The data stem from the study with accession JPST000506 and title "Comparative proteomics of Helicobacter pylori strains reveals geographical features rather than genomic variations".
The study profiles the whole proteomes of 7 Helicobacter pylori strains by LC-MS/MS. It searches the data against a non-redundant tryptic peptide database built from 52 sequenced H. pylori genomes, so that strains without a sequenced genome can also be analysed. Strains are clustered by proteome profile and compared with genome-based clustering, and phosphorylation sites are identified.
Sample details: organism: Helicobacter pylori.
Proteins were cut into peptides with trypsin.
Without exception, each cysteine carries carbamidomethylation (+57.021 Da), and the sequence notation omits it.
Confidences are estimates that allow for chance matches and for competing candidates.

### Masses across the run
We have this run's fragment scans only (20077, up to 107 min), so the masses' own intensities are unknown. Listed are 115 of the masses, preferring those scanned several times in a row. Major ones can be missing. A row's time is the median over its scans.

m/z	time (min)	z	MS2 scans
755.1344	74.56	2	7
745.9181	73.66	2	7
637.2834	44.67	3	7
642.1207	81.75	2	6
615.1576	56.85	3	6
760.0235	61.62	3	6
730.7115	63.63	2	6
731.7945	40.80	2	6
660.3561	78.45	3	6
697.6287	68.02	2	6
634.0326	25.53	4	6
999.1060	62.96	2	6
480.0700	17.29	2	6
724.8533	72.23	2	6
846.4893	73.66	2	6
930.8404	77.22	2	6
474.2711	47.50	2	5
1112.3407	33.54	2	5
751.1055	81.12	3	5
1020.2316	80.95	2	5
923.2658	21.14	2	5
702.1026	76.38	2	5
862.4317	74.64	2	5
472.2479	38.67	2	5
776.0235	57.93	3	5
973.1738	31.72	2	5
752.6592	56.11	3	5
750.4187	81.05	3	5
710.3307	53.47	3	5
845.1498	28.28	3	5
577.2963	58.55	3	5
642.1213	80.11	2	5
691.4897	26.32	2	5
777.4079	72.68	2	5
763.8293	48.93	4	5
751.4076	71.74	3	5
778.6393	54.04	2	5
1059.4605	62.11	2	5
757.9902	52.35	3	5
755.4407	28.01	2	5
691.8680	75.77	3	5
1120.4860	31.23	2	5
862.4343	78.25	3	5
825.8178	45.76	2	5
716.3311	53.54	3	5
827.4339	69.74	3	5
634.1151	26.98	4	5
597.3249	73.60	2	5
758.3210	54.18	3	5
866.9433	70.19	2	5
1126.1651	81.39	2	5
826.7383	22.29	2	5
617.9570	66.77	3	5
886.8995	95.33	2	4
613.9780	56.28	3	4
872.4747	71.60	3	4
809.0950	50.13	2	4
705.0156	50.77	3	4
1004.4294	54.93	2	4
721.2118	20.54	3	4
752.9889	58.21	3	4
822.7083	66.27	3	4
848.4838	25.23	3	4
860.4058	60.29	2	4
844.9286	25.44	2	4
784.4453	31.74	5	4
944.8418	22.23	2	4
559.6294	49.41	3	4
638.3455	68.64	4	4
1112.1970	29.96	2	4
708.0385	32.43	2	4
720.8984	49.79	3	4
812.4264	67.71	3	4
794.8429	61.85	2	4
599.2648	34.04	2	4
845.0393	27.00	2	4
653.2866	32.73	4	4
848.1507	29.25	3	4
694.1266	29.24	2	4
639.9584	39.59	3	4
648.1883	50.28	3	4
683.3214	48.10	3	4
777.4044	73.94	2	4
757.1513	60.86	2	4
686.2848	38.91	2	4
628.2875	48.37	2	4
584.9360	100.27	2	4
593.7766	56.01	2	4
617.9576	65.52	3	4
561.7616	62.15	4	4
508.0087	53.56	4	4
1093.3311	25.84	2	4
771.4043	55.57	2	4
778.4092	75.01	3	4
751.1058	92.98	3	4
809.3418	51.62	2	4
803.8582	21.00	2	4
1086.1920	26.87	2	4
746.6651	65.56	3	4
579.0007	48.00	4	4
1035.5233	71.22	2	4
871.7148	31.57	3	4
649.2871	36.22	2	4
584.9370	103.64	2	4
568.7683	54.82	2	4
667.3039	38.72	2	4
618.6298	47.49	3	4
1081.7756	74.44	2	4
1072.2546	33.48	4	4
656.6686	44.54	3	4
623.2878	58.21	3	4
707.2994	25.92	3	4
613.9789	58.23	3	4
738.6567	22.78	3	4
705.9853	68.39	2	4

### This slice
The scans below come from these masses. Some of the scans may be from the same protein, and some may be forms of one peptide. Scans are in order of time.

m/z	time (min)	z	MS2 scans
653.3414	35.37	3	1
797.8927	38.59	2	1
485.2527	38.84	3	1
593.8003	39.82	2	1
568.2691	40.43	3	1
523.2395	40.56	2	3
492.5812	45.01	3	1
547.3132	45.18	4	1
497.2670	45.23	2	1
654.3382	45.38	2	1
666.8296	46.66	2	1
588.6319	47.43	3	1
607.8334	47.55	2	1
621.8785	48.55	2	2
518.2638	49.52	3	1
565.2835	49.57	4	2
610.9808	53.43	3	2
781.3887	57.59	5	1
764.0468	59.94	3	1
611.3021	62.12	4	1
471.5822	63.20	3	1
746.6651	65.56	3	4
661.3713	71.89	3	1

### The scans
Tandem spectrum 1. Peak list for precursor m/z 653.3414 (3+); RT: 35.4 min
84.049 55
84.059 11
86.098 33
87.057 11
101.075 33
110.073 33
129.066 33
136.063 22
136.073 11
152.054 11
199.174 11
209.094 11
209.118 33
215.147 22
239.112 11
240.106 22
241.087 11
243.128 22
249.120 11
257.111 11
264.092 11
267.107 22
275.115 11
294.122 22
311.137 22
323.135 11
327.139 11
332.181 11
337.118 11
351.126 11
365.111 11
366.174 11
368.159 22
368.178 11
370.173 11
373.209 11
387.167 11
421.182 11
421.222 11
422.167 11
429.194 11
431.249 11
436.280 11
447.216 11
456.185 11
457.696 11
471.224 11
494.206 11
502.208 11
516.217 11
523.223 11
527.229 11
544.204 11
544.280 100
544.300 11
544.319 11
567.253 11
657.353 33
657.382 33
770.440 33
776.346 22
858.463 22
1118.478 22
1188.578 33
Top hit: LEEENKTSSGIIIPDNAK
Confidence in the match: tentative
Assignments: {"447.216": "y4", "544.280": "y5", "657.353": "y6", "770.440": "y7", "1188.578": "b11", "86.098": "imm. L/I", "87.057": "imm. N"}

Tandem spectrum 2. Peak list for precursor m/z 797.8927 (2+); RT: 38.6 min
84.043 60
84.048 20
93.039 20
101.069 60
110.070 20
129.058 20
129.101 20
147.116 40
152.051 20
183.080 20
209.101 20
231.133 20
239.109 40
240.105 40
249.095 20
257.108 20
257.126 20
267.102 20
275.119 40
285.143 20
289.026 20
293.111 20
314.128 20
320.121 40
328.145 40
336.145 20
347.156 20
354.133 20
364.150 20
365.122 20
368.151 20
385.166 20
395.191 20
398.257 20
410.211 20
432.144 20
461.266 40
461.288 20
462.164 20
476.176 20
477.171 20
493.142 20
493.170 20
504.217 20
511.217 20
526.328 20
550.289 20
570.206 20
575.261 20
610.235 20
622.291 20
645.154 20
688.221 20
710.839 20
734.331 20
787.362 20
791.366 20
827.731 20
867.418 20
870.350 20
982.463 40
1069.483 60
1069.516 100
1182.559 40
Top hit: GVQQLSDNYENLSK
Confidence in the match: fairly confident
Assignments: {"147.116": "y1", "461.266": "y4", "867.418": "y7", "982.463": "y8", "1069.483": "y9", "1182.559": "y10", "710.839": "y12-H2O++", "129.101": "a2", "84.043": "imm. E-H2O"}

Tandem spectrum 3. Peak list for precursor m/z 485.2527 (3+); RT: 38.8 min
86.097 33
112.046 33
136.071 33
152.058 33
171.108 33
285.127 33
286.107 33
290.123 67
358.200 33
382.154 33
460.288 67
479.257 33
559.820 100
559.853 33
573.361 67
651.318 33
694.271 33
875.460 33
Top hit: DGYGNNFLIANKK
Confidence in the match: fairly confident
Assignments: {"460.288": "y4", "573.361": "y5", "559.820": "y10++", "479.257": "parent-H2O+++", "86.097": "imm. L/I"}

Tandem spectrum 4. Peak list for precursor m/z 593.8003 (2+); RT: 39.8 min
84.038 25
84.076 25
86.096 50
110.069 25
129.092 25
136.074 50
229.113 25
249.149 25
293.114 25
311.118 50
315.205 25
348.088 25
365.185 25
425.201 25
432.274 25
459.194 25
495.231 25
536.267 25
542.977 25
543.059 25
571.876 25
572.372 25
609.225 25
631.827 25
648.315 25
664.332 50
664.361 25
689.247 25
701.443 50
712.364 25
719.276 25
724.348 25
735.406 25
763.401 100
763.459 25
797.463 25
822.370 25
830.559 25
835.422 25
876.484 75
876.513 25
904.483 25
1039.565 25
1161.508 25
Top hit: VQHLEGVIYE
Confidence in the match: fairly confident
Assignments: {"311.118": "y2", "365.185": "b3", "664.332": "b6", "763.401": "b7", "876.484": "b8", "293.114": "y2-H2O", "735.406": "a7", "86.096": "imm. L/I", "110.069": "imm. H", "136.074": "imm. Y"}

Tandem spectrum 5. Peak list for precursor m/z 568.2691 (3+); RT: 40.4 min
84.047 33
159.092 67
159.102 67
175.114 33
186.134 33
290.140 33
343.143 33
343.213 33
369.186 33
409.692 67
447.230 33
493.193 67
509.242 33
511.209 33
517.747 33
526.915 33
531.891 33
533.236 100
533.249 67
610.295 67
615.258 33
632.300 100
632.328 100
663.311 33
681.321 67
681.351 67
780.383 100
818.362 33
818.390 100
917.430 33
Top hit: M(+15.99)NAPDGIAVWVNEDR
Confidence in the match: fairly confident
Assignments: {"290.140": "y2", "533.236": "y4", "632.300": "y5", "818.390": "y6", "409.692": "y6++", "917.430": "y7", "159.092": "imm. W"}

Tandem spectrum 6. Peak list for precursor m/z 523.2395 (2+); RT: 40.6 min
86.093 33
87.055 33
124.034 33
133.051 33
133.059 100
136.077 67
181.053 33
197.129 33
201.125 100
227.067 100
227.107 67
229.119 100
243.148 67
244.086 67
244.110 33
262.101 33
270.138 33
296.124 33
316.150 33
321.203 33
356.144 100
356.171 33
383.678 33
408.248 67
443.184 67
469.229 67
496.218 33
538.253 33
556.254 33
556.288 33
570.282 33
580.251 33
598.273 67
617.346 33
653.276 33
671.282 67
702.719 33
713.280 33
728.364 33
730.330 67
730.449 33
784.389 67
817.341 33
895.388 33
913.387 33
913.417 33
Top hit: DLSPEELEN
Confidence in the match: confident
Assignments: {"133.059": "y1", "262.101": "y2", "730.330": "y6", "229.119": "b2", "316.150": "b3", "671.282": "b6", "913.417": "b8", "653.276": "b6-H2O", "895.388": "b8-H2O", "201.125": "a2", "356.144": "internal PEE", "469.229": "internal PEEL", "598.273": "internal PEELE", "87.055": "imm. N"}

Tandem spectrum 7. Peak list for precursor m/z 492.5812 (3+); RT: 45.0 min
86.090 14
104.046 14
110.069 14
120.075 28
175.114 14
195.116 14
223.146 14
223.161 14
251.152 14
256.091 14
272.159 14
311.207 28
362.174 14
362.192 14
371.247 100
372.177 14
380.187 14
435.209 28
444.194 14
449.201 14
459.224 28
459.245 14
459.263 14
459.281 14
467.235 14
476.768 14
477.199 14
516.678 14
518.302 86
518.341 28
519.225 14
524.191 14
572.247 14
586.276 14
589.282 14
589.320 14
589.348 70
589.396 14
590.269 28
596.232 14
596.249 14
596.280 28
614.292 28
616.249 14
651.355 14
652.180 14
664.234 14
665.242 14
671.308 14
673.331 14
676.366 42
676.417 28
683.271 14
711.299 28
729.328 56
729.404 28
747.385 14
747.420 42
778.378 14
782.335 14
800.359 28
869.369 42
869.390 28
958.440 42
Top hit: HIESFDASAFPVR
Confidence in the match: confident
Assignments: {"371.247": "y3", "518.302": "y4", "589.348": "y5", "676.366": "y6", "747.420": "y7", "251.152": "b2", "380.187": "b3", "614.292": "b5", "729.328": "b6", "800.359": "b7", "444.194": "b8++", "958.440": "b9", "729.404": "y7-H2O", "596.280": "b5-H2O", "711.299": "b6-H2O", "782.335": "b7-H2O", "869.369": "b8-H2O", "110.069": "imm. H"}

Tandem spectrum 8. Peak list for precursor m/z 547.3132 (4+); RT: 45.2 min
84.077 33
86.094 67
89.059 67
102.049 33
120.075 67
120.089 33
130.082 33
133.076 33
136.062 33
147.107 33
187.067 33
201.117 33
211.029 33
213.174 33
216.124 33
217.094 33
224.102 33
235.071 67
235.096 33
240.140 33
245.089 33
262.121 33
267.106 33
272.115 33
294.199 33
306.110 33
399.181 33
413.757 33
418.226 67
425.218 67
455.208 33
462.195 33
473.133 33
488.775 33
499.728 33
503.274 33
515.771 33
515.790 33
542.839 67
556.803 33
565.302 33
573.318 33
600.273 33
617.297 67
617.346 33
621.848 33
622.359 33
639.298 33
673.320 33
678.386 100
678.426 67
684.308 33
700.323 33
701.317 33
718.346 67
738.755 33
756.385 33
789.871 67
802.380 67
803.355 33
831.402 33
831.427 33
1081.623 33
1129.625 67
Top hit: KNPYNTLILVNDKGEIVQK
Confidence in the match: fairly confident
Assignments: {"515.771": "y9++", "1129.625": "y10", "565.302": "y10++", "621.848": "y11++", "678.386": "y12++", "617.297": "b5", "718.346": "b6", "831.427": "b7", "130.082": "y1-NH3", "556.803": "y10-NH3++", "600.273": "b5-NH3", "700.323": "b6-H2O", "701.317": "b6-NH3", "86.094": "imm. L/I"}

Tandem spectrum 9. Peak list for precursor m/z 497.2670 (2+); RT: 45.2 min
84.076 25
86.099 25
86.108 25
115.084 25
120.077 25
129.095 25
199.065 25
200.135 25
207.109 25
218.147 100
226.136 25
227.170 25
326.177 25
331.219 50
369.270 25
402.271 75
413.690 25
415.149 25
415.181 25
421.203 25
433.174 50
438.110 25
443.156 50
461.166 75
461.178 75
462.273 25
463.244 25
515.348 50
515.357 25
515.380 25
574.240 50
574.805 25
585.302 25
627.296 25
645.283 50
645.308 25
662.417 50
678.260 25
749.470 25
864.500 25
Top hit: EDSFLAIAK
Confidence in the match: confident
Assignments: {"218.147": "y2", "402.271": "y4", "515.357": "y5", "662.417": "y6", "749.470": "y7", "461.166": "b4-H2O", "574.240": "b5-H2O", "645.283": "b6-H2O", "86.099": "imm. L/I"}

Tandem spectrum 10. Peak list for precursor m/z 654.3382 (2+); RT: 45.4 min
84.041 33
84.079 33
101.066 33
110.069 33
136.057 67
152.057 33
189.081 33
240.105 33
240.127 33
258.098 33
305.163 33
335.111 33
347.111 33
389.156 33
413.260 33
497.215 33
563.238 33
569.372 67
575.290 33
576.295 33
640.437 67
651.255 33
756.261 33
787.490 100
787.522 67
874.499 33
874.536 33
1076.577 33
Top hit: SSGDSSFAPILAR
Confidence in the match: fairly confident
Assignments: {"569.372": "y5", "787.490": "y7", "874.499": "y8", "1076.577": "y10"}

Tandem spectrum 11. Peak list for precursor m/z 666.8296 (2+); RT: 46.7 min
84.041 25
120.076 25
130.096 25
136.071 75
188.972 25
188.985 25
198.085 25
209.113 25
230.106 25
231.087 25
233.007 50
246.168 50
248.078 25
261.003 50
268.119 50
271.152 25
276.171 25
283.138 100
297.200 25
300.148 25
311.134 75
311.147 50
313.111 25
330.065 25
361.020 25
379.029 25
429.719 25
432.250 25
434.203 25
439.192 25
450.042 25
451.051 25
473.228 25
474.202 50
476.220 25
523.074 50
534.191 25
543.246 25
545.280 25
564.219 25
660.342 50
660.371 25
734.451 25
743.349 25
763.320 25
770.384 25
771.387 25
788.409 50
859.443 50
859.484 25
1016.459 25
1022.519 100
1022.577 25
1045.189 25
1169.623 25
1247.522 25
Top hit: YFYAQAIDDVK
Confidence in the match: fairly confident
Assignments: {"660.342": "y6", "788.409": "y7", "859.443": "y8", "1022.519": "y9", "311.134": "b2", "474.202": "b3", "770.384": "y7-H2O", "771.387": "y7-NH3", "283.138": "a2"}

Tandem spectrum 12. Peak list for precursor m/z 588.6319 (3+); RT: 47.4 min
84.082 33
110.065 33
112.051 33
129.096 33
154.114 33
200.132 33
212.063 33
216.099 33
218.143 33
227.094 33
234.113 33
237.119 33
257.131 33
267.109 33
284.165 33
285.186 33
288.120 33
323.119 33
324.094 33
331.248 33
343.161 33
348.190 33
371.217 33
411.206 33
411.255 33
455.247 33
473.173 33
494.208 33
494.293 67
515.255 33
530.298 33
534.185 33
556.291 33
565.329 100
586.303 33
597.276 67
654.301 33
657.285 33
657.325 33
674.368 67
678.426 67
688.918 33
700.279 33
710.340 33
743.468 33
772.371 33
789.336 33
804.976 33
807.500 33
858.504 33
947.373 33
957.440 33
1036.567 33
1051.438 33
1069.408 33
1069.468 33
Top hit: ASVENLNDNEIAYIAK
Confidence in the match: fairly confident
Assignments: {"494.293": "y4", "565.329": "y5", "678.426": "y6", "957.440": "b9", "597.276": "b6-NH3", "710.340": "b7-H2O", "84.082": "imm. K-NH3"}

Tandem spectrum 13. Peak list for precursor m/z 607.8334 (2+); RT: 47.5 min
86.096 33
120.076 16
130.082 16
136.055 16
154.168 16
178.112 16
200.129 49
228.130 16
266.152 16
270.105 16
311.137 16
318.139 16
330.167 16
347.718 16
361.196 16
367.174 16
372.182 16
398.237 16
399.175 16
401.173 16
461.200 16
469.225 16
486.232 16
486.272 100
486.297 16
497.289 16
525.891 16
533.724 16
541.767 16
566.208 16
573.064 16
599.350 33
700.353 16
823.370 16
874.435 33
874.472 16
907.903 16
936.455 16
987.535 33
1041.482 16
Top hit: NLIGSMLPNQK
Confidence in the match: confident
Assignments: {"486.272": "y4", "599.350": "y5", "874.435": "y8", "987.535": "y9", "228.130": "b2", "398.237": "b4", "372.182": "y3-NH3", "86.096": "imm. L/I"}

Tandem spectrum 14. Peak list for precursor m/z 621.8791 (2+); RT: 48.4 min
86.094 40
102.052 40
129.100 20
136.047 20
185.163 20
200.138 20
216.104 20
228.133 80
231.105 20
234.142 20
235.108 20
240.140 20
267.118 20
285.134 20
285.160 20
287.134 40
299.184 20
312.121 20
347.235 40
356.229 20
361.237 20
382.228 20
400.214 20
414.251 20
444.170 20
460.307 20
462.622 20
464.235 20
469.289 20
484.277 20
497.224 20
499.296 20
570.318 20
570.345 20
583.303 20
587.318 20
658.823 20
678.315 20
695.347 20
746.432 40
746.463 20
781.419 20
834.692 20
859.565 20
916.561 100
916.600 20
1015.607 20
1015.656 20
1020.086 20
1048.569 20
Top hit: GGLVGINTAIISK
Confidence in the match: confident
Assignments: {"234.142": "y2", "347.235": "y3", "460.307": "y4", "746.432": "y7", "916.561": "y9", "1015.607": "y10", "228.133": "b3", "129.100": "y1-H2O", "499.296": "y10-H2O++", "200.138": "a3", "287.134": "internal NTA", "400.214": "internal INTA", "86.094": "imm. L/I"}

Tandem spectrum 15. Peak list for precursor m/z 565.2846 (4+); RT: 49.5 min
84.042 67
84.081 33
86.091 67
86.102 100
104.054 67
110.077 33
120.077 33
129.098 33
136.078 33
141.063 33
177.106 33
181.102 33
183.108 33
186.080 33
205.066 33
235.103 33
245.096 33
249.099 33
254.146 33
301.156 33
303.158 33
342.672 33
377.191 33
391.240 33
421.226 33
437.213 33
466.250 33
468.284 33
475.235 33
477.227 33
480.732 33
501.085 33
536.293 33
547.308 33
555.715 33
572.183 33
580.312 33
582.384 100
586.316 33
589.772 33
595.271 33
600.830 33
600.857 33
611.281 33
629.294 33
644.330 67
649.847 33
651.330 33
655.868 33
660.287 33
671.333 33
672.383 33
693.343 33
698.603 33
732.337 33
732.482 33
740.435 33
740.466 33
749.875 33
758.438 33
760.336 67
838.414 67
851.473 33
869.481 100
Top hit: KEHAYMLSAFIESAPRT(+79.97)VK
Confidence in the match: leaning
Other contenders: KEHAYMLSAFIES(+79.97)APRTVK [doubtful]
Assignments (first sequence): {"838.414": "y7", "693.343": "y12++", "749.875": "y13++", "466.250": "b4", "629.294": "b5", "760.336": "b6", "437.213": "b7++", "480.732": "b8++", "589.772": "b10++", "582.384": "y5-H3PO4", "740.435": "y7-H3PO4", "869.481": "y8-H3PO4", "475.235": "y8-H2O++", "600.830": "y11-H3PO4++", "377.191": "b3-H2O", "611.281": "b5-H2O", "477.227": "internal FIES", "84.081": "imm. K-NH3", "104.054": "imm. M", "136.078": "imm. Y"}

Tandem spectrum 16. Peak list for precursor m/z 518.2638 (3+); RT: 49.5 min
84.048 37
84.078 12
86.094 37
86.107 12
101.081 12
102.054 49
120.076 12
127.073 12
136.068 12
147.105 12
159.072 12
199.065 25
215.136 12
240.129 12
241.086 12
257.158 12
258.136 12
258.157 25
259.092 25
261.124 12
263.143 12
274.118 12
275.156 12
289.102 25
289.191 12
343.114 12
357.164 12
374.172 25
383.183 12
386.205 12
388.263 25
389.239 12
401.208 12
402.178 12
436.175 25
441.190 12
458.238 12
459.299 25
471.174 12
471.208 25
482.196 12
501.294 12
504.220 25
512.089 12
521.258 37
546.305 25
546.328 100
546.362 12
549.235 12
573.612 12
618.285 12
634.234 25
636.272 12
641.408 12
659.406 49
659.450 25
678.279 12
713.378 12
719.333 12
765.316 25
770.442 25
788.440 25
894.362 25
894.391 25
Top hit: ICGAFSEEISAIQK
Confidence in the match: leaning
Other contenders: LCGAFSEEISAIQK [doubtful]
Assignments (first sequence): {"388.263": "y3", "459.299": "y4", "546.328": "y5", "659.406": "y6", "788.440": "y7", "274.118": "b2", "402.178": "b4", "636.272": "b6", "765.316": "b7", "894.362": "b8", "257.158": "y2-H2O", "641.408": "y6-H2O", "770.442": "y7-H2O", "86.094": "imm. L/I", "102.054": "imm. E"}

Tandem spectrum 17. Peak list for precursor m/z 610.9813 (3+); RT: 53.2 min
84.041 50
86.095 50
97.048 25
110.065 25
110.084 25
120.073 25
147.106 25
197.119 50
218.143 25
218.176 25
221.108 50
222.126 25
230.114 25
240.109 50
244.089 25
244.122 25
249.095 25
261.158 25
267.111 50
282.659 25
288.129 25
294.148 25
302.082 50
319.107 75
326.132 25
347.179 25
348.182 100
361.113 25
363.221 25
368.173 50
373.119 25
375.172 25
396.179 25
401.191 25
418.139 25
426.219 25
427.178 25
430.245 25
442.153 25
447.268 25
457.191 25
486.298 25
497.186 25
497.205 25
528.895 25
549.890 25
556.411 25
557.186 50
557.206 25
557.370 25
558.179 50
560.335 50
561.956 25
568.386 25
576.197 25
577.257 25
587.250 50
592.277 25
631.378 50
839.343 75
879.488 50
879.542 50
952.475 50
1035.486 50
Top hit: EHTEINDLTFAIVSNK
Confidence in the match: confident
Assignments: {"261.158": "y2", "348.182": "y3", "560.335": "y5", "631.378": "y6", "879.488": "y8", "267.111": "b2", "497.205": "b4", "839.343": "b7", "249.095": "b2-H2O", "592.277": "b5-H2O", "1035.486": "b9-H2O", "86.095": "imm. L/I"}

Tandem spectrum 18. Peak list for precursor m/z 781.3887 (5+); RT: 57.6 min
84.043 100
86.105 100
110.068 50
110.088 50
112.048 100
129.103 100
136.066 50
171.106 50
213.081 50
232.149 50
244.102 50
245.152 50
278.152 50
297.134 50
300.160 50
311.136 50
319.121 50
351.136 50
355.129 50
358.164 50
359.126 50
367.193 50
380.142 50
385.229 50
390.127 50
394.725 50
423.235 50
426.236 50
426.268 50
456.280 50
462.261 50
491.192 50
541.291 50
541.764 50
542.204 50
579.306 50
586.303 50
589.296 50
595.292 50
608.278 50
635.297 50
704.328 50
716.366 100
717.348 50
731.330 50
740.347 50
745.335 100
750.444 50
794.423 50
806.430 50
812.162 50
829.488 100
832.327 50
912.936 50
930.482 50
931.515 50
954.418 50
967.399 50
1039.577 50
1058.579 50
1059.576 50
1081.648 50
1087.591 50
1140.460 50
Top hit: KNNPYSPQGIETNYYLNQNSYNQIQTINQELGR selected as M+1
Confidence in the match: doubtful
Other contenders: KNNPYSPQGIETNYYLNQNTYNQVQTINQELGR selected as M+1 [doubtful]
Assignments (first sequence): {"716.366": "y6", "930.482": "y8", "1058.579": "y9", "704.328": "b6", "541.764": "b10-NH3++", "84.043": "imm. E-H2O", "1059.576": "y9 isotope"}

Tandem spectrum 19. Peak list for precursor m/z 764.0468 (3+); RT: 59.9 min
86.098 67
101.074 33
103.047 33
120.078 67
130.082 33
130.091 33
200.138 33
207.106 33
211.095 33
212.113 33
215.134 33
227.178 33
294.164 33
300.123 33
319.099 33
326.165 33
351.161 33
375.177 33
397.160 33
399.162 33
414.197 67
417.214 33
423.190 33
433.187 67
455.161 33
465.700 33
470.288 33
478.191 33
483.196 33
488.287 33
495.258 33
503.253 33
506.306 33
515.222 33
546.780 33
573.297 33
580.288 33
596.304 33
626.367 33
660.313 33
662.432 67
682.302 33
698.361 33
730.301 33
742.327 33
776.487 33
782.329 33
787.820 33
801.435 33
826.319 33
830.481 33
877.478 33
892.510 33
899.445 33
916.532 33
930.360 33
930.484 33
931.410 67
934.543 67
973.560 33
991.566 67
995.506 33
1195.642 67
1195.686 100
Top hit: QVDAVM(+15.99)SNSFGFGGTNGVVIFK
Confidence in the match: fairly confident
Assignments: {"662.432": "y6", "776.487": "y7", "934.543": "y9", "991.566": "y10", "1195.642": "y12", "414.197": "b4", "660.313": "b6", "916.532": "y9-H2O", "973.560": "y10-H2O", "495.258": "b5-H2O", "730.301": "b7-NH3", "200.138": "a2", "86.098": "imm. L/I"}

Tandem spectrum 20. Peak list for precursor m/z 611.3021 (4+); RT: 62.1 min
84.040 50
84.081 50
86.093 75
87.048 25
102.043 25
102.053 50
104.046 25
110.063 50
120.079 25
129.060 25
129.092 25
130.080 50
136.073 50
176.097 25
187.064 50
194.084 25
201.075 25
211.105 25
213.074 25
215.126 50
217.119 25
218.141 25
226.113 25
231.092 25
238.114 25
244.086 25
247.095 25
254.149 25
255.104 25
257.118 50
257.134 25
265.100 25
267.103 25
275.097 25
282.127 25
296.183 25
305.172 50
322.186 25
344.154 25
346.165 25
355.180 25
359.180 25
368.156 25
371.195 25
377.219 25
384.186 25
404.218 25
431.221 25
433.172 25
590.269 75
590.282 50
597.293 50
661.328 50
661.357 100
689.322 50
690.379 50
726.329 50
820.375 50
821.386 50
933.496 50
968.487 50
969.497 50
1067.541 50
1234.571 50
Top hit: DRNGFVMGEGAGALVLEEYESAK
Confidence in the match: tentative
Assignments: {"597.293": "y5", "726.329": "y6", "1067.541": "y9", "590.269": "b5", "820.375": "b7", "255.104": "b2-NH3", "84.081": "imm. K-NH3", "120.079": "imm. F", "821.386": "b7 isotope"}

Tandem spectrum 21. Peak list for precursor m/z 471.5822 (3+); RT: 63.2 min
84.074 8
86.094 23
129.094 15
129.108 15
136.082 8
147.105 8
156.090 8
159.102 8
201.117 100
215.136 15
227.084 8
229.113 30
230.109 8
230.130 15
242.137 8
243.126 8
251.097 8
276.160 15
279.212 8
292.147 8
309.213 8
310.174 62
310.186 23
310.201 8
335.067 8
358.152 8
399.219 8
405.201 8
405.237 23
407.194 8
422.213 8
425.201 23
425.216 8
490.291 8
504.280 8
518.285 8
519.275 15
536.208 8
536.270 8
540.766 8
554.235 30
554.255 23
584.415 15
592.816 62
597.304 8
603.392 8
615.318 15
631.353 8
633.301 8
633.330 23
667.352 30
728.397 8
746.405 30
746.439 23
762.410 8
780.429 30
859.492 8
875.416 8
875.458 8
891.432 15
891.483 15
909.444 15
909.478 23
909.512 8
Top hit: DIFKEILEDYK
Confidence in the match: confident
Assignments: {"310.174": "y2", "425.201": "y3", "554.255": "y4", "780.429": "y6", "909.444": "y7", "519.275": "y8++", "592.816": "y9++", "504.280": "b4", "633.330": "b5", "746.405": "b6", "859.492": "b7", "407.194": "y3-H2O", "762.410": "y6-H2O", "891.432": "y7-H2O", "615.318": "b5-H2O", "728.397": "b6-H2O", "86.094": "imm. L/I"}

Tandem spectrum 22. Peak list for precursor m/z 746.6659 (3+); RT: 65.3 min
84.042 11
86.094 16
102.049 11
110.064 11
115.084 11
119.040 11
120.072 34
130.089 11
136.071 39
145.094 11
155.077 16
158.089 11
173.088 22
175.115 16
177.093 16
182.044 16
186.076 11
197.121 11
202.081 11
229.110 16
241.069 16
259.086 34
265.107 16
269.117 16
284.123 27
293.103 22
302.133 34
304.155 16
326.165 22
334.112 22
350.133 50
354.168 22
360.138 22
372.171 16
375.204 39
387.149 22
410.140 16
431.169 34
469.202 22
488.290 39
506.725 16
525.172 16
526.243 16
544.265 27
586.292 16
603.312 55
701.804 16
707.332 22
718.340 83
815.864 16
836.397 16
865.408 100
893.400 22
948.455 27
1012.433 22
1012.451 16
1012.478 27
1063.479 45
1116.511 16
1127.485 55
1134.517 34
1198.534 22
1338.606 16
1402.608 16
Top hit: ATEEIYEGFADM(+15.99)FDDLAER
Confidence in the match: confident
Assignments: {"375.204": "y3", "488.290": "y4", "603.312": "y5", "718.340": "y6", "865.408": "y7", "1012.433": "y8", "506.725": "y8++", "1127.485": "y9", "1402.608": "y12", "701.804": "y12++", "302.133": "b3", "431.169": "b4", "544.265": "b5", "707.332": "b6", "893.400": "b8", "586.292": "y5-NH3", "1063.479": "y9-CH4SO", "1134.517": "y10-CH4SO", "1338.606": "y12-CH4SO", "284.123": "b3-H2O", "526.243": "b5-H2O", "410.140": "internal DM(+15.99)F", "86.094": "imm. L/I"}

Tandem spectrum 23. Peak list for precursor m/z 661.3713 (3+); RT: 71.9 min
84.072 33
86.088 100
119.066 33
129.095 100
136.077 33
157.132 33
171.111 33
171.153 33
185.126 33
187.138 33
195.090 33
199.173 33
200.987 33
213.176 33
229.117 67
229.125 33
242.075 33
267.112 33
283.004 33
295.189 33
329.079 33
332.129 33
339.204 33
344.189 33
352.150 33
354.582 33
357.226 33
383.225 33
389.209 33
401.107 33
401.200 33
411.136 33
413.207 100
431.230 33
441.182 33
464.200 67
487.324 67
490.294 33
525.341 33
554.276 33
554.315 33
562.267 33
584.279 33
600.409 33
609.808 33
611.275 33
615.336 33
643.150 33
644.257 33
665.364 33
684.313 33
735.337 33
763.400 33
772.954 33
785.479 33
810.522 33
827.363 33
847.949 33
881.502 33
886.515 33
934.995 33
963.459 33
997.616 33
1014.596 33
Top hit: (-17.03)-QTDLIVEVSQTNAIINIK
Confidence in the match: fairly confident
Assignments: {"487.324": "y4", "600.409": "y5", "785.479": "y7", "886.515": "y8", "1014.596": "y9", "665.364": "y12++", "554.276": "b5"}

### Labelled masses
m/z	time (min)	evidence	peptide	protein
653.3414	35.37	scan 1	LEEENKTSSGIIIPDNAK (uncertain)	groES, if the peptide is right
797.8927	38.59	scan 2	GVQQLSDNYENLSK	a variant or close relative of babB
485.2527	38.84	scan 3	DGYGNNFLIANKK	rplI
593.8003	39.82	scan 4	VQHLEGVIYE	Iron-sulfur cluster-binding protein (A0A438W3E0)
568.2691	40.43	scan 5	M(+15.99)NAPDGIAVWVNEDR	a variant or close relative of 4Fe-4S dicluster domain-containing protein (A0A438PWP9)
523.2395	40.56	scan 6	DLSPEELEN	mqo
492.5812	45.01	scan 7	HIESFDASAFPVR	3-oxoacyl-[acyl-carrier-protein] synthase 2 (A0AAW8XBK7)
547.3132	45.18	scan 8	KNPYNTLILVNDKGEIVQK	amiE
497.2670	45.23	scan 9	EDSFLAIAK	3-oxoacyl-[acyl-carrier-protein] synthase 2 (A0AAW8XBK7)
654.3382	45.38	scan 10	SSGDSSFAPILAR	kdsA
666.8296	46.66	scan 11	YFYAQAIDDVK	rplR
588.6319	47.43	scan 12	ASVENLNDNEIAYIAK	Uncharacterized protein (A0A1Q9J8C9)
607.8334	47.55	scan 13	NLIGSMLPNQK	a variant or close relative of htrA
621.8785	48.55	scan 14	GGLVGINTAIISK	htrA
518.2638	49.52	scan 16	ICGAFSEEISAIQK (I or L uncertain)	babB
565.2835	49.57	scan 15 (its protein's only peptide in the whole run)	KEHAYMLSAFIESAPRT(+79.97)VK (site uncertain)	LTA synthase family protein (A0A7K1P0G2) (rests on one peptide)
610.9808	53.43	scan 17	EHTEINDLTFAIVSNK	a variant or close relative of ymxG
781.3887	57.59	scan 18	KNNPYSPQGIETNYYLNQNSYNQIQTINQELGR selected as M+1 (only a guess)	babB, if the peptide is right
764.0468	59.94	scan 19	QVDAVM(+15.99)SNSFGFGGTNGVVIFK	3-oxoacyl-[acyl-carrier-protein] synthase 2 (A0AAW8XBK7)
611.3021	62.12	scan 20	DRNGFVMGEGAGALVLEEYESAK (uncertain)	3-oxoacyl-[acyl-carrier-protein] synthase 2 (A0AAW8XBK7), if the peptide is right
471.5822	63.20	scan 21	DIFKEILEDYK	dps
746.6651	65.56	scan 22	ATEEIYEGFADM(+15.99)FDDLAER	a variant or close relative of dps
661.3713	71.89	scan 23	(-17.03)-QTDLIVEVSQTNAIINIK	kdsA

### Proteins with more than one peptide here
- Scans 2 and 16: 2 peptides of Adhesin-binding fucosylated histo-blood group antigen (babB, Q7WV74) or of its close relatives. Scan 18 may belong here too.
- Scans 7, 9 and 19: 3 peptides of 3-oxoacyl-[acyl-carrier-protein] synthase 2 (RGC53_01355, A0AAW8XBK7). These scans cover residues 20-28, 35-47 and 389-410 of its 412 residues. Scan 20 may belong here too.
- Scans 10 and 23: 2 peptides of 2-dehydro-3-deoxyphosphooctonate aldolase (kdsA, A0ABD7CB21). These scans cover residues 113-130 and 216-228 of its 276 residues.
- Scans 13 and 14: 2 peptides of HtrA (htrA, A0A5P6A7B6) or of its close relatives.
- Scans 21 and 22: 2 peptides of DNA protection during starvation protein (dps, P43313) or of its close relatives.